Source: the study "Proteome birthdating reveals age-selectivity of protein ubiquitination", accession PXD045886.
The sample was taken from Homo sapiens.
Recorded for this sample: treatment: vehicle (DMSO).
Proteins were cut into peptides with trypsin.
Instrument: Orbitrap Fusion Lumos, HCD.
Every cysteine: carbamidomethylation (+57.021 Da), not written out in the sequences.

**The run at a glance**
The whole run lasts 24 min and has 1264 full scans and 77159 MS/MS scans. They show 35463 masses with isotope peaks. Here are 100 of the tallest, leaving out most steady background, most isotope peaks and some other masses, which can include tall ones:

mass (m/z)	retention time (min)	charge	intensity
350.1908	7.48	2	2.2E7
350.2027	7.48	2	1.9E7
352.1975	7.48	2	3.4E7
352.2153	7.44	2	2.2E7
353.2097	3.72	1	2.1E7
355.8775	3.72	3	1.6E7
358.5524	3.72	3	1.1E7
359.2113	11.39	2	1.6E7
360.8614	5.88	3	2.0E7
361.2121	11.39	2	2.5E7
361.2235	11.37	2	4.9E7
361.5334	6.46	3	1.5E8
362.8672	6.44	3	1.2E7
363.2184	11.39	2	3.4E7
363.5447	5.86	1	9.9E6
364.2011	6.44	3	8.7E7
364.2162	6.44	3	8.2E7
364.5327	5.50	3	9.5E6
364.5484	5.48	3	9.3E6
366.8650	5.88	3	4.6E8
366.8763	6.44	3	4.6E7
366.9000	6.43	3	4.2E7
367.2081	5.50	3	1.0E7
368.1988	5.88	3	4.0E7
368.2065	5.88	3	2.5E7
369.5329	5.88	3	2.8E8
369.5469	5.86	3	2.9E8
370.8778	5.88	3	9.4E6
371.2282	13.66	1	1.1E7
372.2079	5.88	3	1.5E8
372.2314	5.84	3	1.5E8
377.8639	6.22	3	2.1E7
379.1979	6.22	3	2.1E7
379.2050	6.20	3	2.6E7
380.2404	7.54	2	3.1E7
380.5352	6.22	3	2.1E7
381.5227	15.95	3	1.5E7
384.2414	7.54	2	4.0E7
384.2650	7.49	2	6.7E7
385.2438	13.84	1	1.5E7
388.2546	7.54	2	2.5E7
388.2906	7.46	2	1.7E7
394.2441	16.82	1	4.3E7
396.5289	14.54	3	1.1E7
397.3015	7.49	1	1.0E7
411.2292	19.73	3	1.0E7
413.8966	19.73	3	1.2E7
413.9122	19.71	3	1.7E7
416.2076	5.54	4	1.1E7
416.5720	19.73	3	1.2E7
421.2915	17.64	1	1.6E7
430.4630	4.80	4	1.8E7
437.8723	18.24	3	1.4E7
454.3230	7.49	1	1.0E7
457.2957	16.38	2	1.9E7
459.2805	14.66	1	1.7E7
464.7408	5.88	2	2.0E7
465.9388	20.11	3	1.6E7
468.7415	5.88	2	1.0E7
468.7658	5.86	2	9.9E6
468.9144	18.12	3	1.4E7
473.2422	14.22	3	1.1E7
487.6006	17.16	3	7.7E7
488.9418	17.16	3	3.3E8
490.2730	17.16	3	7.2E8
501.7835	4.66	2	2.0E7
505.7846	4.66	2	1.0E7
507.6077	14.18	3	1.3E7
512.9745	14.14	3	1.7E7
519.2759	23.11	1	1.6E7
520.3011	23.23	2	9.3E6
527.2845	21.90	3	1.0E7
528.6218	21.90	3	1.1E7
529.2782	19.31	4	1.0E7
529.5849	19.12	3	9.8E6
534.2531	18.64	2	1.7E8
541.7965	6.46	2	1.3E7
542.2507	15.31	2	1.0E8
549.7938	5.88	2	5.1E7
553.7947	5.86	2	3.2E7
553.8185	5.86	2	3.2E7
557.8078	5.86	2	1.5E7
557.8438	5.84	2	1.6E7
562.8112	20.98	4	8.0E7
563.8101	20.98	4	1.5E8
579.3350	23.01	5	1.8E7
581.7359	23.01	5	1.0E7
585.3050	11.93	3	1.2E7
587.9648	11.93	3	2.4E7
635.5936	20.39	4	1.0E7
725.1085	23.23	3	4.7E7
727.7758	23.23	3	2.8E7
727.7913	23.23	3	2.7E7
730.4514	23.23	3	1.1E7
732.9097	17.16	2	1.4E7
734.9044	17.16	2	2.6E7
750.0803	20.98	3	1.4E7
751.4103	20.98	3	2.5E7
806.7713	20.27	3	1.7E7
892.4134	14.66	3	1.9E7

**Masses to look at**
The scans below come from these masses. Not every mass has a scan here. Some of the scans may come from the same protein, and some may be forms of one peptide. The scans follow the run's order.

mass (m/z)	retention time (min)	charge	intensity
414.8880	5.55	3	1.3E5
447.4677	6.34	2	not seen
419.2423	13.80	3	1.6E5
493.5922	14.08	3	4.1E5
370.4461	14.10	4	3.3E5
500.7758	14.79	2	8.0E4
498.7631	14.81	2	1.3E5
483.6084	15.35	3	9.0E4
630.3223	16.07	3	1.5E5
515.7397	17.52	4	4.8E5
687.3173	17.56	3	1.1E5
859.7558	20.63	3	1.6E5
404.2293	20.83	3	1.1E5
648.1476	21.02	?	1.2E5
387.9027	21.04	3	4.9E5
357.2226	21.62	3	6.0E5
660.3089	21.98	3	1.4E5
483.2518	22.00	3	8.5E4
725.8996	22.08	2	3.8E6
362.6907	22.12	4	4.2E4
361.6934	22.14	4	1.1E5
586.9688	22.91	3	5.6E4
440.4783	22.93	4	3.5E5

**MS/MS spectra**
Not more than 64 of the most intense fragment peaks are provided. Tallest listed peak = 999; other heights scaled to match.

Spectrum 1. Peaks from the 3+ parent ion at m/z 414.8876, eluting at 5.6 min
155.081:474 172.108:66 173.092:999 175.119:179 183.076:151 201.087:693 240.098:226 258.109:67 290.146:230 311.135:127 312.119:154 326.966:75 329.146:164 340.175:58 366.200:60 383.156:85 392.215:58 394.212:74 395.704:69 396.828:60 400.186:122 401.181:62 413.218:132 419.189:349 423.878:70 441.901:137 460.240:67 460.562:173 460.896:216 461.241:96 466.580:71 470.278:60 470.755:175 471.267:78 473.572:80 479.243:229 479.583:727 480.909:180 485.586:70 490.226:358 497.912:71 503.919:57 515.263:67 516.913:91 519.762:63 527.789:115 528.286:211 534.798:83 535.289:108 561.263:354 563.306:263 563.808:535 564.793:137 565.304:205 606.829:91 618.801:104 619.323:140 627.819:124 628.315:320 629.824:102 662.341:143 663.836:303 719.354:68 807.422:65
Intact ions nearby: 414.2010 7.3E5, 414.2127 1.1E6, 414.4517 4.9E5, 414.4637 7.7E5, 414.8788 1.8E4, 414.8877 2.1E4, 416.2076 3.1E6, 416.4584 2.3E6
Fragment matches: 175.119 = y1, 290.146 = y2, 515.263 = y4, 401.181 = y3-NH3, 807.422 = b6-NH3
What it could be:
1. ERRERPQDR with an M+1 precursor: very weak, 25%
2. none of these: moderate, 75%

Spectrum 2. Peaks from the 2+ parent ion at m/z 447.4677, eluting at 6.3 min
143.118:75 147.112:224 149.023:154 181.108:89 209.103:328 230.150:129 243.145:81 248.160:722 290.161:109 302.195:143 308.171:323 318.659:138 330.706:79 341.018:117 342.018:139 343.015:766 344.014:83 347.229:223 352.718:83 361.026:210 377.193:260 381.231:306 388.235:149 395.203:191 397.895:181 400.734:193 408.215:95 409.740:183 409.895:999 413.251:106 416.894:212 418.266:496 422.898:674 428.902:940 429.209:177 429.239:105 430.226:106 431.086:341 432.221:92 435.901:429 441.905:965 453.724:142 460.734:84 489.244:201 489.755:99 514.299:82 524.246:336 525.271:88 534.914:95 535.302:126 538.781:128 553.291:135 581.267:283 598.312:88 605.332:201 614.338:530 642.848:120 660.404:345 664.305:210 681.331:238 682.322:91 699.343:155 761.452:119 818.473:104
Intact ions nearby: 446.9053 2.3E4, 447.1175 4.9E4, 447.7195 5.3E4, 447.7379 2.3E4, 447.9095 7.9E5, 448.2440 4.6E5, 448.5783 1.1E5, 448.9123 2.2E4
Fragment matches: none made
What it could be: unknown

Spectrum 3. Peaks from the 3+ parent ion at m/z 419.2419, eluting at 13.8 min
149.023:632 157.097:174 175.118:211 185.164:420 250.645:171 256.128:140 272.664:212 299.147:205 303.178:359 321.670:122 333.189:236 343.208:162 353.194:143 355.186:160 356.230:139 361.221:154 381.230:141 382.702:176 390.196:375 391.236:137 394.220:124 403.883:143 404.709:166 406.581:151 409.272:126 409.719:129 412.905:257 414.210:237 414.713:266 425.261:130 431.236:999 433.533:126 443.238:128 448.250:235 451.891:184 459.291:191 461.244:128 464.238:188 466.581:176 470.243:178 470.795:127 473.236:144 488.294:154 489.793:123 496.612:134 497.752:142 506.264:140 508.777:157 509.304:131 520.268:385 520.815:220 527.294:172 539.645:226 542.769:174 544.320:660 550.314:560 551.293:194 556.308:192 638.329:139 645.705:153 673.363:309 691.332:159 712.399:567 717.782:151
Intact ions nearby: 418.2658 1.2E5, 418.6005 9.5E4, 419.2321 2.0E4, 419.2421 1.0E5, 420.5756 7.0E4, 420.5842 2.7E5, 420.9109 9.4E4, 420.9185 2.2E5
Fragment matches: 175.118 = y1, 303.178 = y2, 431.236 = y3, 544.320 = y4, 272.664 = y4 2+, 673.363 = y5, 550.314 = y8 2+, 157.097 = b2, 712.399 = b6, 414.210 = y3-NH3, 527.294 = y4-NH3, 556.308 = internal K[+114.0429]LAE
What it could be:
1. GVK[+114.0429]LAELQQR: very strong, 99%
Protein: Vesicle-associated membrane protein 5 (VAMP5, O95183)

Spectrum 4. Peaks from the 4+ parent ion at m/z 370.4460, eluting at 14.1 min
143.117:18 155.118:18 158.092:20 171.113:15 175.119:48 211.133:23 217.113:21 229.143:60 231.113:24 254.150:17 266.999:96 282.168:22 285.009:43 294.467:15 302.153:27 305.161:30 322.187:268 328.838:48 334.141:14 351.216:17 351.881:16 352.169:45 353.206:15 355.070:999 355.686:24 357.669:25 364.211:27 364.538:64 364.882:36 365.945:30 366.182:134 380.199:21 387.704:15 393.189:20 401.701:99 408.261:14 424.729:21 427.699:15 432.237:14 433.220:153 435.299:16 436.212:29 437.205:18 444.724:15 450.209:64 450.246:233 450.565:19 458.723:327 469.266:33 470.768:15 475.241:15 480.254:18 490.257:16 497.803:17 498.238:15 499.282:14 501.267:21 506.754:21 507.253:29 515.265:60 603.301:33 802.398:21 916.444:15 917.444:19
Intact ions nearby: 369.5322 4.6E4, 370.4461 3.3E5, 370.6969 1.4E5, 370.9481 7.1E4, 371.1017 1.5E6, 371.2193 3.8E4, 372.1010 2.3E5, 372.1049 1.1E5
Fragment matches: 175.119 = y1, 322.187 = y2, 450.246 = y3, 282.168 = y4 2+, 475.241 = b4, 603.301 = b5, 302.153 = b5 2+, 366.182 = b6 2+, 802.398 = b7, 401.701 = b7 2+, 916.444 = b8, 458.723 = b8 2+, 515.265 = b9 2+, 158.092 = y1-NH3, 305.161 = y2-NH3, 432.237 = y3-H2O, 433.220 = y3-NH3, 217.113 = y3-NH3 2+, 357.669 = b6-NH3 2+, 393.189 = b7-NH3 2+, 450.209 = b8-NH3 2+, 506.754 = b9-NH3 2+, 365.945 = p-H2O 4+
What it could be:
1. SHHLQQANIQFR: very strong, 99%
Protein: Cytoplasmic dynein 1 heavy chain 1 (DYNC1H1, Q14204)

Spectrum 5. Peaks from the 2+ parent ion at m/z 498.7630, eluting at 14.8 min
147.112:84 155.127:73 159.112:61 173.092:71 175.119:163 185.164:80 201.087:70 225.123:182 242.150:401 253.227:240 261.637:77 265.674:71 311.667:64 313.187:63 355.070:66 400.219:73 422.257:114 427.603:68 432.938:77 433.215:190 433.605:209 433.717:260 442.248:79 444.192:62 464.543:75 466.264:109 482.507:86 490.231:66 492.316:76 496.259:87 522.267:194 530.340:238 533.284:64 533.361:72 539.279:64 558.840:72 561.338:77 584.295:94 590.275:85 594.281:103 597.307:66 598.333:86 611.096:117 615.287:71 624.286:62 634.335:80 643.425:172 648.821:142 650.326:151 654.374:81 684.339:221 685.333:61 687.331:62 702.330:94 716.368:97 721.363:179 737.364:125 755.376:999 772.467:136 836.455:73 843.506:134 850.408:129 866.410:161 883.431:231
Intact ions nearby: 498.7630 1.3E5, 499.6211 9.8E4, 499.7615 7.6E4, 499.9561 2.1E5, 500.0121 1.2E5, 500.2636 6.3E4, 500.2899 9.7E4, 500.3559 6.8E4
Fragment matches: 147.112 = y1, 496.259 = y4, 597.307 = y5, 684.339 = y6, 755.376 = y7, 883.431 = y8, 242.150 = b2, 313.187 = b3, 400.219 = b4, 850.408 = b8, 737.364 = y7-H2O, 866.410 = y8-NH3, 433.215 = y8-H2O 2+, 225.123 = b2-NH3, 685.333 = b7-H2O
What it could be:
1. IQASTMAFK: very strong, 99%
Protein: Transgelin-2 (TAGLN2, P37802)

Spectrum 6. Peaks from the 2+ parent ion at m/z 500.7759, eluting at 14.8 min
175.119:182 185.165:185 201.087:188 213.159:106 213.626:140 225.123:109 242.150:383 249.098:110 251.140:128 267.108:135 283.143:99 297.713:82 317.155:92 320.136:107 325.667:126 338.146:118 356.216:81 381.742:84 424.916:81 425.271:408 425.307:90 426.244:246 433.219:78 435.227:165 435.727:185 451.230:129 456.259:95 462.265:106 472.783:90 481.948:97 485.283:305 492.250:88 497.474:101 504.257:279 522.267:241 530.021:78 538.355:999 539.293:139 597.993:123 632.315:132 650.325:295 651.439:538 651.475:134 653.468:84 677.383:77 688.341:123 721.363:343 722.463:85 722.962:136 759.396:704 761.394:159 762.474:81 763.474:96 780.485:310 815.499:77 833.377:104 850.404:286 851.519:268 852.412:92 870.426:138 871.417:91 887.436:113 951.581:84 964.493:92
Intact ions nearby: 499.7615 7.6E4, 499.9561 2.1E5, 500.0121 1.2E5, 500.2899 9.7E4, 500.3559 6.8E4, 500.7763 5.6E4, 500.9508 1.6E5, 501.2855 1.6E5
Fragment matches: none made
What it could be: unknown

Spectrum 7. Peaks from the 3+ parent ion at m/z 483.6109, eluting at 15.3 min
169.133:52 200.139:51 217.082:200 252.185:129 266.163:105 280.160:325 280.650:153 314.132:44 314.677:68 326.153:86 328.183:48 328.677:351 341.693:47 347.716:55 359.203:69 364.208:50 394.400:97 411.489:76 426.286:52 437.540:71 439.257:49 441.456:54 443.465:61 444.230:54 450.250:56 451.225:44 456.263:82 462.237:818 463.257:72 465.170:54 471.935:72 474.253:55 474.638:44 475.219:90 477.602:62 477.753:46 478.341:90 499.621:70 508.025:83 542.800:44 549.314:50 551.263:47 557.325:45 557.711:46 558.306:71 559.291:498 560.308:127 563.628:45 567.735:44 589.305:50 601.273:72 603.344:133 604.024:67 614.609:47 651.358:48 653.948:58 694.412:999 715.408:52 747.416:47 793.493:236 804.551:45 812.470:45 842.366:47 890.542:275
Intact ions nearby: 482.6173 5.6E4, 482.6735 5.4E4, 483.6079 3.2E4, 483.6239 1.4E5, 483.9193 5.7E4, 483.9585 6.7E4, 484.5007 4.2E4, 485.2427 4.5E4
Fragment matches: none made
What it could be: none found

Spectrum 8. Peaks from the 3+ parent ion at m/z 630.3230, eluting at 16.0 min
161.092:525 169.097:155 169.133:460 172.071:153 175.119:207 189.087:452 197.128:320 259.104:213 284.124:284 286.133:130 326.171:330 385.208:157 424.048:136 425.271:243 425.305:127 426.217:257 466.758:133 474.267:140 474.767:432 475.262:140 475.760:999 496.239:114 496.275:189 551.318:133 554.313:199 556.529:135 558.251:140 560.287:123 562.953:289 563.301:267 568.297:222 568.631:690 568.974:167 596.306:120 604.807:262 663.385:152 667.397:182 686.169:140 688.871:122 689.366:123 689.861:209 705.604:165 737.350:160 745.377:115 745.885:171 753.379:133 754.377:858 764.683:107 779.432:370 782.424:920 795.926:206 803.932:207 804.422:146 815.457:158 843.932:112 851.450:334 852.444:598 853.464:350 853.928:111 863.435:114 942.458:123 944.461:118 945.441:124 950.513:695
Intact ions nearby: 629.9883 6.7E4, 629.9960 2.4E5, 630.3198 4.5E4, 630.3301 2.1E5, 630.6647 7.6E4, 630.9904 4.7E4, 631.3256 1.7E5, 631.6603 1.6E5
Fragment matches: none made
What it could be: none found

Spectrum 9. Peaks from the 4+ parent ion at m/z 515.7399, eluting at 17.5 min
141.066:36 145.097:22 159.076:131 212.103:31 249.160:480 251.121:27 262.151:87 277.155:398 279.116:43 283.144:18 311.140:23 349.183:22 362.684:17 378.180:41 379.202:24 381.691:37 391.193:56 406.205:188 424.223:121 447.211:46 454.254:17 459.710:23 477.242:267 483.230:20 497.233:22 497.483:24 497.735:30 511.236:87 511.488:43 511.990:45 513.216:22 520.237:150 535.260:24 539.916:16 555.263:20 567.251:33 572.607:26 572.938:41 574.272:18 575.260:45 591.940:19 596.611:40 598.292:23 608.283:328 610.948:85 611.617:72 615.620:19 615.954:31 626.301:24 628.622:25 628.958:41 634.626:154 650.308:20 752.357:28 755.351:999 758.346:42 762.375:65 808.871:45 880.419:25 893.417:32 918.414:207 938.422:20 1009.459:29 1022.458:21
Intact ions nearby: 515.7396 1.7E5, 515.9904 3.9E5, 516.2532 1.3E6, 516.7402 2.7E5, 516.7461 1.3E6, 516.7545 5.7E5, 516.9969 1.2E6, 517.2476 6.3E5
Fragment matches: 262.151 = y2, 391.193 = y3, 520.237 = y4, 762.375 = y5, 381.691 = y5 2+, 893.417 = y6, 447.211 = y6 2+, 1022.458 = y7, 758.346 = y11 2+, 808.871 = y12 2+, 572.607 = y13 3+, 610.948 = y14 3+, 634.626 = y15 3+, 159.076 = b2, 567.251 = y8-NH3 2+, 141.066 = b2-H2O, 212.103 = b3-H2O, 575.260 = b11-H2O 2+, 511.236 = p-H2O 4+, 511.488 = p-NH3 4+, 572.938 = y13 3+ isotope
What it could be:
1. GTADVTHDLQEMK[+114.0429]EESR: very strong, 99%
Protein: Solute carrier family 2, facilitated glucose transporter member 1 (SLC2A1, P11166)
Likely co-fragmented peptide: IYFMAGSSR, charge 2, m/z 516.25; its peaks: 277.155 = b2, 349.183 = y3, 406.205 = y4, 424.223 = b3, 477.242 = y5, 555.263 = b4, 608.283 = y6, 626.301 = b5, 755.351 = y7, 918.414 = y8

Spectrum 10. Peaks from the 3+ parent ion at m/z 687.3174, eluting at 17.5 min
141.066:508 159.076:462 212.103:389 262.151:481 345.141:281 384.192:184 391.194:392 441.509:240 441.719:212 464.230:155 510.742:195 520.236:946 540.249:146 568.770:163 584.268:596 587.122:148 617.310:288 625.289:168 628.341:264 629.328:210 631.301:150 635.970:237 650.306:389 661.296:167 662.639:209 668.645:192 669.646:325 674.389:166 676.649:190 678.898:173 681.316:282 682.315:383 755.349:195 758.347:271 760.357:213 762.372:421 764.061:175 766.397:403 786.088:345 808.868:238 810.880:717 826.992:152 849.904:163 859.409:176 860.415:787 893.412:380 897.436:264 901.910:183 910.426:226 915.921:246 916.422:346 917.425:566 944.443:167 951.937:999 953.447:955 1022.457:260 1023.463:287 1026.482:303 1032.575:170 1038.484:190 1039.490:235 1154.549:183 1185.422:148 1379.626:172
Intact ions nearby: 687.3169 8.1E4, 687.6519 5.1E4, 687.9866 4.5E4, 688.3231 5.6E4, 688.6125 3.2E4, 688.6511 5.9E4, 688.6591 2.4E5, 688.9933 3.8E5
The same neutral mass as scan 9, in a different charge state and at about the same time. The peaks in common include that scan's y2, y3, y4, y5, y6, y7, y11 2+ and y12 2+.
Fragment matches: 262.151 = y2, 391.194 = y3, 520.236 = y4, 762.372 = y5, 893.412 = y6, 1022.457 = y7, 758.347 = y11 2+, 808.868 = y12 2+, 915.921 = y14 2+, 159.076 = b2, 345.141 = b4, 682.315 = b7, 910.426 = b9, 1038.484 = b10, 584.268 = b11 2+, 141.066 = b2-H2O, 212.103 = b3-H2O, 510.742 = b10-H2O 2+, 681.316 = p-H2O 3+, 916.422 = y14 2+ isotope, 1023.463 = y7 isotope, 1039.490 = b10 isotope
What it could be:
1. GTADVTHDLQEMK[+114.0429]EESR: very strong, 99%
Protein: Solute carrier family 2, facilitated glucose transporter member 1 (SLC2A1, P11166)

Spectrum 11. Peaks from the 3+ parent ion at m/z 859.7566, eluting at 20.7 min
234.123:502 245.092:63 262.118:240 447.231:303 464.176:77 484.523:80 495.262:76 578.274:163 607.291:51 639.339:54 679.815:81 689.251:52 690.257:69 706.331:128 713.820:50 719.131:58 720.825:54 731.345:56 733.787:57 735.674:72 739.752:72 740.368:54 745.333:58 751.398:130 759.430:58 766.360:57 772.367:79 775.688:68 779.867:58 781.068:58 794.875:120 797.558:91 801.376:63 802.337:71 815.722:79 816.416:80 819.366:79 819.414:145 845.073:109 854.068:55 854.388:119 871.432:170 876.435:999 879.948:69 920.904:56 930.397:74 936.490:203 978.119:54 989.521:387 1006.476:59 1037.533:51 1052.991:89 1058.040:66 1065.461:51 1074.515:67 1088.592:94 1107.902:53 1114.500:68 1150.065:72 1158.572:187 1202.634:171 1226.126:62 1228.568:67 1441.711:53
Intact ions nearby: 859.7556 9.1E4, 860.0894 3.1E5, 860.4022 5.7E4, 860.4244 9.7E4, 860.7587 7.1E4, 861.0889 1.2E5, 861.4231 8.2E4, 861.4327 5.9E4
Fragment matches: 447.231 = y4, 578.274 = y5, 706.331 = y6, 819.414 = y7, 876.435 = y8, 989.521 = y9, 495.262 = y9 2+, 1088.592 = y10, 1202.634 = y11, 751.398 = y13 2+, 879.948 = y15 2+, 936.490 = y16 2+, 1158.572 = y20 2+, 262.118 = b2, 464.176 = b4, 819.366 = b7, 745.333 = b12 2+, 794.875 = b13 2+, 871.432 = y15-NH3 2+, 1150.065 = y20-NH3 2+, 245.092 = b2-NH3, 689.251 = b6-NH3, 802.337 = b7-NH3, 930.397 = b8-NH3, 234.123 = a2
What it could be:
1. NFSDNQLQEGK[+114.0429]NVIGLQMGTNR: very strong, 99%
Protein: Transgelin-2 (TAGLN2, P37802)

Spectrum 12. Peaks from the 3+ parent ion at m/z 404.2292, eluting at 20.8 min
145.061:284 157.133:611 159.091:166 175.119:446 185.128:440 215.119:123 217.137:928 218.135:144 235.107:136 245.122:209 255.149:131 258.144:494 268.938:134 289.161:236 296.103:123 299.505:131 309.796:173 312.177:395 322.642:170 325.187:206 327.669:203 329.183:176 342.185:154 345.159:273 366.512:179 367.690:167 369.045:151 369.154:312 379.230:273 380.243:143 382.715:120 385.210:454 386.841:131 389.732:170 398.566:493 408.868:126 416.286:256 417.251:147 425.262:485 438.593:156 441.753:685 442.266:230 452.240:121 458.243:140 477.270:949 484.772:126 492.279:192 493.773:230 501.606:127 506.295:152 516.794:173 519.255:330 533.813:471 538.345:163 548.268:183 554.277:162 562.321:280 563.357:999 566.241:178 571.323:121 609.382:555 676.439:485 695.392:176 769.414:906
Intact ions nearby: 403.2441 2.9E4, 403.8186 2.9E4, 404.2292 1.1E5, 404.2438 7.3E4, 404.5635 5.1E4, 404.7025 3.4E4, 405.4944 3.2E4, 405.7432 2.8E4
Fragment matches: 175.119 = y1, 312.177 = y2, 425.262 = y3, 538.345 = y4, 609.382 = y5, 769.414 = y6, 385.210 = y6 2+, 441.753 = y7 2+, 477.270 = y8 2+, 533.813 = y9 2+, 562.321 = y10 2+, 145.061 = b2, 258.144 = b3, 329.183 = b4, 442.266 = b5, 345.159 = internal ALC, 458.243 = internal LALC
What it could be:
1. SGLALCAIIHR: very strong, 99%
Protein: [F-actin]-monooxygenase MICAL2 (MICAL2, O94851) (or a close relative)

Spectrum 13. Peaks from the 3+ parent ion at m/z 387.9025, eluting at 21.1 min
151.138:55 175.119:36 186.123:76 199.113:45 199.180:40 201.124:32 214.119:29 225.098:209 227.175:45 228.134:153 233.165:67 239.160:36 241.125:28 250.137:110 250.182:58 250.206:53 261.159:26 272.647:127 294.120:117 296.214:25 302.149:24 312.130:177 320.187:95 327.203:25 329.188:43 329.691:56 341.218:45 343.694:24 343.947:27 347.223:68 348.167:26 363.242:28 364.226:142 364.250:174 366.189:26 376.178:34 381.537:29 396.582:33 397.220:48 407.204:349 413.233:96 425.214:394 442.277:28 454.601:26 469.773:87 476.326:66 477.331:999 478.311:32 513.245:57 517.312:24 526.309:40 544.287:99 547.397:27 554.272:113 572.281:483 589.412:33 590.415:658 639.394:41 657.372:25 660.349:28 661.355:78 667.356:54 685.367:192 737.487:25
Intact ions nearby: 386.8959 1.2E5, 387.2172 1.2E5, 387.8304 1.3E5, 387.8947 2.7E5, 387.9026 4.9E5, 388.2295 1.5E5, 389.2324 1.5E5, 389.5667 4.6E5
Fragment matches: 151.138 = y1, 250.206 = y2, 364.250 = y3, 477.331 = y4, 590.415 = y5, 737.487 = y6, 225.098 = b2, 312.130 = b3, 425.214 = b4, 572.281 = b5, 685.367 = b6, 347.223 = y3-NH3, 294.120 = b3-H2O, 407.204 = b4-H2O, 554.272 = b5-H2O, 667.356 = b6-H2O, 397.220 = a4, 544.287 = a5, 657.372 = a6, 186.123 = internal NV-CO, 199.180 = internal LI-CO, 201.124 = internal SI, 214.119 = internal NV, 227.175 = internal LI, 228.134 = internal IN, 233.165 = internal IF-CO, 261.159 = internal IF, 327.203 = internal INV, 341.218 = internal LIN
What it could be:
1. SHSIFLINVK[+4.0251]: very strong, 99%
Protein: Kinesin-1 heavy chain (KIF5B, P33176)

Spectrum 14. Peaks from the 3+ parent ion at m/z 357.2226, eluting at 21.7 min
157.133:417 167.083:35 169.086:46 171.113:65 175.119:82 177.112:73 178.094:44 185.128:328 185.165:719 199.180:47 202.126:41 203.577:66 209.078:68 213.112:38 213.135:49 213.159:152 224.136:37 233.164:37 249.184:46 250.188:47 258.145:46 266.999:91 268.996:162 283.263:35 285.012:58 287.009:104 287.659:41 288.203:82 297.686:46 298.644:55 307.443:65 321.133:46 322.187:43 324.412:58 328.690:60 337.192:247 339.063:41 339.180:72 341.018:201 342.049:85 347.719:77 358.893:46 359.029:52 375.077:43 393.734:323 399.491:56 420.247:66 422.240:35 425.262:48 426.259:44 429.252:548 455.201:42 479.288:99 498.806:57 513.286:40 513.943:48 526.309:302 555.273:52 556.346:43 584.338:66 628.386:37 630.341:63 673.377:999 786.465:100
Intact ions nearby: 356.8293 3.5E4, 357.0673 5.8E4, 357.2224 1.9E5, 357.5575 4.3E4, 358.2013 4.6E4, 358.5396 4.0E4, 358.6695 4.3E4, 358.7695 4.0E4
Fragment matches: 175.119 = y1, 288.203 = y2, 425.262 = y3, 213.135 = y3 2+, 526.309 = y4, 673.377 = y5, 337.192 = y5 2+, 786.465 = y6, 393.734 = y6 2+, 429.252 = y7 2+, 213.159 = b2, 420.247 = y7-H2O 2+, 185.165 = a2, 157.133 = internal AI-CO, 171.113 = internal VA, 185.128 = internal AI
What it could be:
1. LVAIFTHLR: very strong, 99%
Protein: Cytoplasmic dynein 1 heavy chain 1 (DYNC1H1, Q14204)

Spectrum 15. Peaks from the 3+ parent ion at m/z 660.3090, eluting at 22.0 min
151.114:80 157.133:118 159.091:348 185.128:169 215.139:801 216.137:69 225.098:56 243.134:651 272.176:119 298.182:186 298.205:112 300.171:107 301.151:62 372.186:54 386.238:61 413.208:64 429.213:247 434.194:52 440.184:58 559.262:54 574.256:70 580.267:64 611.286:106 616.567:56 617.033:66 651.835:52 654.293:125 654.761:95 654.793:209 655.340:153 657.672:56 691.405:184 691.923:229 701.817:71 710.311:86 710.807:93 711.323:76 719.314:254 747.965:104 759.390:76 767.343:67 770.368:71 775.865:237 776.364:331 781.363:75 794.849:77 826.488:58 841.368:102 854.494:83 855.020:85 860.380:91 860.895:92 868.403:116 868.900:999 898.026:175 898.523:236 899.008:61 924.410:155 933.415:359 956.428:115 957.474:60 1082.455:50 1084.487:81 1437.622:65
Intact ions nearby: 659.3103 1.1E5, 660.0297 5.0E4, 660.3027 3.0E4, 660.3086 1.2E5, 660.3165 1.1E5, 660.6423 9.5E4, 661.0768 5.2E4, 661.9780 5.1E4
Fragment matches: 298.205 = y2, 611.286 = y10 2+, 654.793 = y11 2+, 1437.622 = y12, 719.314 = y12 2+, 775.865 = y13 2+, 868.900 = y14 2+, 933.415 = y15 2+, 243.134 = b2, 429.213 = b3, 841.368 = b14 2+, 710.311 = y12-H2O 2+, 710.807 = y12-NH3 2+, 767.343 = y13-NH3 2+, 860.380 = y14-NH3 2+, 924.410 = y15-H2O 2+, 215.139 = a2, 225.098 = internal SH, 272.176 = internal WL-CO, 300.171 = internal WL, 159.091 = Imm-W, 776.364 = y13 2+ isotope
What it could be:
1. IEWLESHQDADIEDFK[+4.0251]: weak, 60%
2. none of these: weak, 40%
Protein: Endoplasmic reticulum chaperone BiP (HSPA5, P11021), if the peptide is right

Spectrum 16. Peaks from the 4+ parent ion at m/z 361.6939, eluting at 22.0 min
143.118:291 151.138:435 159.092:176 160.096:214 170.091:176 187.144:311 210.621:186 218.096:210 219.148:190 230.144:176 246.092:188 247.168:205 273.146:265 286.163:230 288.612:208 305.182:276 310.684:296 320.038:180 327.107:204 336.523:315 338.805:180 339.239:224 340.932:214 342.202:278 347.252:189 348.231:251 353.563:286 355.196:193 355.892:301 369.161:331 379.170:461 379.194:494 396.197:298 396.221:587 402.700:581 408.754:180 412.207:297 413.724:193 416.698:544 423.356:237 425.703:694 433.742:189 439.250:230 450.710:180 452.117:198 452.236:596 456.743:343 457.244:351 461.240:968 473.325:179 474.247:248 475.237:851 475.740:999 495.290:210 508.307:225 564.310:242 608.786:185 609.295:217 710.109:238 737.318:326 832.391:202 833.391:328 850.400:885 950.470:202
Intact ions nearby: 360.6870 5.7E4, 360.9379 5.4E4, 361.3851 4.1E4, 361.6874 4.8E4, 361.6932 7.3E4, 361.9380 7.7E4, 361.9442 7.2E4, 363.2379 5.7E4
Fragment matches: 151.138 = y1, 396.221 = y3, 495.290 = y4, 737.318 = b5, 369.161 = b5 2+, 850.400 = b6, 425.703 = b6 2+, 475.237 = b7 2+, 379.194 = y3-NH3, 832.391 = b6-H2O, 416.698 = b6-H2O 2+, 159.092 = Imm-W, 475.740 = b7 2+ isotope
What it could be:
1. EWHHFLVVNMK[+4.0251]: very strong, 98%
Protein: Phosphatidylethanolamine-binding protein 1 (PEBP1, P30086)

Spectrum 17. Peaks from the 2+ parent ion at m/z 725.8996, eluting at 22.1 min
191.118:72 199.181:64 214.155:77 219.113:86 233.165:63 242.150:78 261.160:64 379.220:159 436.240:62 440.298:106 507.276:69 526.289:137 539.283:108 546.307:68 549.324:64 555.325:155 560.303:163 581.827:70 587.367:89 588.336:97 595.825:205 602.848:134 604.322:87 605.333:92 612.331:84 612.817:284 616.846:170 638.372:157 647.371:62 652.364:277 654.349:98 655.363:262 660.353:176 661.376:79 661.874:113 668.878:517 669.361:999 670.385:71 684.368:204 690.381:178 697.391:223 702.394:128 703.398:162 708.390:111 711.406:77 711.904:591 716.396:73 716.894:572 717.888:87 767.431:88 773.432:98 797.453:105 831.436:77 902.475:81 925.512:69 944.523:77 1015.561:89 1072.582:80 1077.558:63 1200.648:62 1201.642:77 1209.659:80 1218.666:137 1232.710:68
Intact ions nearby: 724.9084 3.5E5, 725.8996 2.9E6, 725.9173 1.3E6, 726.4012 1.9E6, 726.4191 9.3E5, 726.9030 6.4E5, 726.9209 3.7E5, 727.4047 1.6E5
Fragment matches: 944.523 = y8, 1015.561 = y9, 546.307 = b7-H2O, 716.894 = p-H2O 2+
What it could be:
1. PGLAPAGMEPARKR: very weak, 30%
2. none of these: moderate, 70%

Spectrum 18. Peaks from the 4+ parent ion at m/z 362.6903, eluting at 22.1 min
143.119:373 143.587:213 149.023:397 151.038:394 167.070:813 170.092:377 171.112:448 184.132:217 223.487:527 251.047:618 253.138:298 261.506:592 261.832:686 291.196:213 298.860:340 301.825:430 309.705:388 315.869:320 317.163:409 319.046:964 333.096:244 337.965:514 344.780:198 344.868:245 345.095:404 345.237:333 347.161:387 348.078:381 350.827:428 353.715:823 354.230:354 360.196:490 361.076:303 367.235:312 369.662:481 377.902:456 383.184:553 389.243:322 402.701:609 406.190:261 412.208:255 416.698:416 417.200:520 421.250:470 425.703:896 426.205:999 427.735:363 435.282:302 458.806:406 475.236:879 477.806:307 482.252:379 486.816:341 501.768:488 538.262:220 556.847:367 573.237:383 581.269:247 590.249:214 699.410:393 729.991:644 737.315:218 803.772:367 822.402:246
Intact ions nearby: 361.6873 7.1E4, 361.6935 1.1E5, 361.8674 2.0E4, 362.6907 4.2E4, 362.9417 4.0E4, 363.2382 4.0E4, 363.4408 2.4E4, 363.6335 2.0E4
Relative to scan 16, the neutral mass is about 3.99 Da heavier. The peaks in common include scan 16's b5, b6 2+ and b7 2+.
Fragment matches: 143.587 = y2 2+, 590.249 = b4, 737.315 = b5, 425.703 = b6 2+, 475.236 = b7 2+, 317.163 = b7 3+, 383.184 = y3-NH3, 482.252 = y4-NH3, 416.698 = b6-H2O 2+
What it could be:
1. EWHHFLVVNMK[+8.0142]: strong, 90%
Protein: Phosphatidylethanolamine-binding protein 1 (PEBP1, P30086)

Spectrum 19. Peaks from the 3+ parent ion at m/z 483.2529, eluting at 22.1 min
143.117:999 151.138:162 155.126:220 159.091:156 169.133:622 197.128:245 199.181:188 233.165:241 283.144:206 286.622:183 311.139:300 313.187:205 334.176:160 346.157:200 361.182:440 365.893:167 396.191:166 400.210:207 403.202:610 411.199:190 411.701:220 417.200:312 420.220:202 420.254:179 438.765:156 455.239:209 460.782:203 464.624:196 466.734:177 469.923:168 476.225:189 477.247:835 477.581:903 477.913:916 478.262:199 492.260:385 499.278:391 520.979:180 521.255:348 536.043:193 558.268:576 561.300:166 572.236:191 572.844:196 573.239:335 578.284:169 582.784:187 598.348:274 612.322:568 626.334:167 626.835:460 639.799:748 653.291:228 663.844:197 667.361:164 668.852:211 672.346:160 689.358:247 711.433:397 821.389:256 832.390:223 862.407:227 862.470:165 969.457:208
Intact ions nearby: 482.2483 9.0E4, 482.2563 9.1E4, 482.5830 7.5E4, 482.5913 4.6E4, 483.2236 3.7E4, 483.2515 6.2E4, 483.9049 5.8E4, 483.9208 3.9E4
Compared with scan 16, this peptide measures about 3.99 Da heavier. Shifted by that mass: scan 16's y1 to 155.126, y3 to 400.210, y4 to 499.278.
Fragment matches: 155.126 = y1, 400.210 = y3, 499.278 = y4, 598.348 = y5, 711.433 = y6, 572.236 = b4-H2O, 286.622 = b4-H2O 2+, 832.390 = b6-H2O, 477.247 = p-H2O 3+, 477.581 = p-NH3 3+, 313.187 = internal VVN, 159.091 = Imm-W, 477.913 = p-NH3 3+ isotope
What it could be:
1. EWHHFLVVNMK[+8.0142]: weak, 60%
2. none of these: weak, 40%
Protein: Phosphatidylethanolamine-binding protein 1 (PEBP1, P30086), if the peptide is right

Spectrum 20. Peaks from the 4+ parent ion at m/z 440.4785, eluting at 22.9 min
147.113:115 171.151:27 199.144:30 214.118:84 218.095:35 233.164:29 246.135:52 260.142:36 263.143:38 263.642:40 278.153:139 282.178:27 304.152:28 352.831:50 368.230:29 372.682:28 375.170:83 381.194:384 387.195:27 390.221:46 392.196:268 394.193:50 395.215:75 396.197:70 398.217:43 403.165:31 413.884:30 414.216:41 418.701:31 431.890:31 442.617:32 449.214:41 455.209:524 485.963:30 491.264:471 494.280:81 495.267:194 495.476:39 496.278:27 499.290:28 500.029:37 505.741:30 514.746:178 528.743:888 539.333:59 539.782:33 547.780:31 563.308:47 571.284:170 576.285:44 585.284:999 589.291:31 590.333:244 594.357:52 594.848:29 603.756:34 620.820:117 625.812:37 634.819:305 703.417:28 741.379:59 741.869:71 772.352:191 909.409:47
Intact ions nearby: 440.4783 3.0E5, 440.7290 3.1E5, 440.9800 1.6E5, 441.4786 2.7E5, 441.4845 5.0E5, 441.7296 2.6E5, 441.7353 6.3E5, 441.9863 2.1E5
Fragment matches: 147.113 = y1, 278.153 = y2, 392.196 = y3, 491.264 = y4, 246.135 = y4 2+, 590.333 = y5, 703.417 = y6, 494.280 = y8 2+, 449.214 = b3, 772.352 = b5, 909.409 = b6, 455.209 = b6 2+, 528.743 = b7 2+, 352.831 = b7 3+, 585.284 = b8 2+, 634.819 = b9 2+, 741.379 = b11 2+, 260.142 = y2-H2O, 375.170 = y3-NH3, 576.285 = b8-H2O 2+, 625.812 = b9-H2O 2+, 199.144 = internal VV, 214.118 = internal VN, 398.217 = internal HFL
What it could be:
1. YREWHHFLVVNMK: very strong, 99%
Protein: Phosphatidylethanolamine-binding protein 1 (PEBP1, P30086)

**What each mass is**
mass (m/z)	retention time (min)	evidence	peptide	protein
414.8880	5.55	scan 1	ERRERPQDR with an M+1 precursor (only a guess)	-
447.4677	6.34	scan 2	unknown	-
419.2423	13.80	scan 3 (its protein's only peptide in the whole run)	GVK[+114.0429]LAELQQR	VAMP5 (rests on one peptide)
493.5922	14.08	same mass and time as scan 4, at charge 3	SHHLQQANIQFR	DYNC1H1
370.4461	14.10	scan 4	SHHLQQANIQFR	DYNC1H1
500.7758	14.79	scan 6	unknown	-
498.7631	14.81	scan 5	IQASTMAFK	TAGLN2
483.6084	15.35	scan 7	unknown	-
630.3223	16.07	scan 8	unknown	-
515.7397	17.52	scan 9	GTADVTHDLQEMK[+114.0429]EESR	SLC2A1
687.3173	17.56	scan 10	GTADVTHDLQEMK[+114.0429]EESR	SLC2A1
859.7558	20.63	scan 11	NFSDNQLQEGK[+114.0429]NVIGLQMGTNR	TAGLN2
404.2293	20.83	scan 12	SGLALCAIIHR	MICAL2 (or a close relative)
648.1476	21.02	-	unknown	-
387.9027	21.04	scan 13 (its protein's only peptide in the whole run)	SHSIFLINVK[+4.0251]	KIF5B (rests on one peptide)
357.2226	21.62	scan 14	LVAIFTHLR	DYNC1H1
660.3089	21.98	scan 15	IEWLESHQDADIEDFK[+4.0251] (uncertain)	HSPA5, if the peptide is right
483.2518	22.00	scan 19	EWHHFLVVNMK[+8.0142] (uncertain)	PEBP1, if the peptide is right
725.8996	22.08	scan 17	PGLAPAGMEPARKR (only a guess)	-
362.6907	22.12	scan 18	EWHHFLVVNMK[+8.0142]	PEBP1
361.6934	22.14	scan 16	EWHHFLVVNMK[+4.0251]	PEBP1
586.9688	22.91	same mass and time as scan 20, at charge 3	YREWHHFLVVNMK	PEBP1
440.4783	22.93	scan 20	YREWHHFLVVNMK	PEBP1

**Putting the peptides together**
- Scans 4 and 14: 2 peptides of Cytoplasmic dynein 1 heavy chain 1 (DYNC1H1, Q14204). These scans cover residues 357-365 and 3533-3544 of its 4646 residues.
- Scans 5 and 11: 2 peptides of Transgelin-2 (TAGLN2, P37802). These scans cover residues 80-88 and 161-182 of its 199 residues.
- Scans 16, 18 and 20: 2 peptides of Phosphatidylethanolamine-binding protein 1 (PEBP1, P30086). These scans cover residues 81-93 of its 187 residues. Scan 19 may belong here too.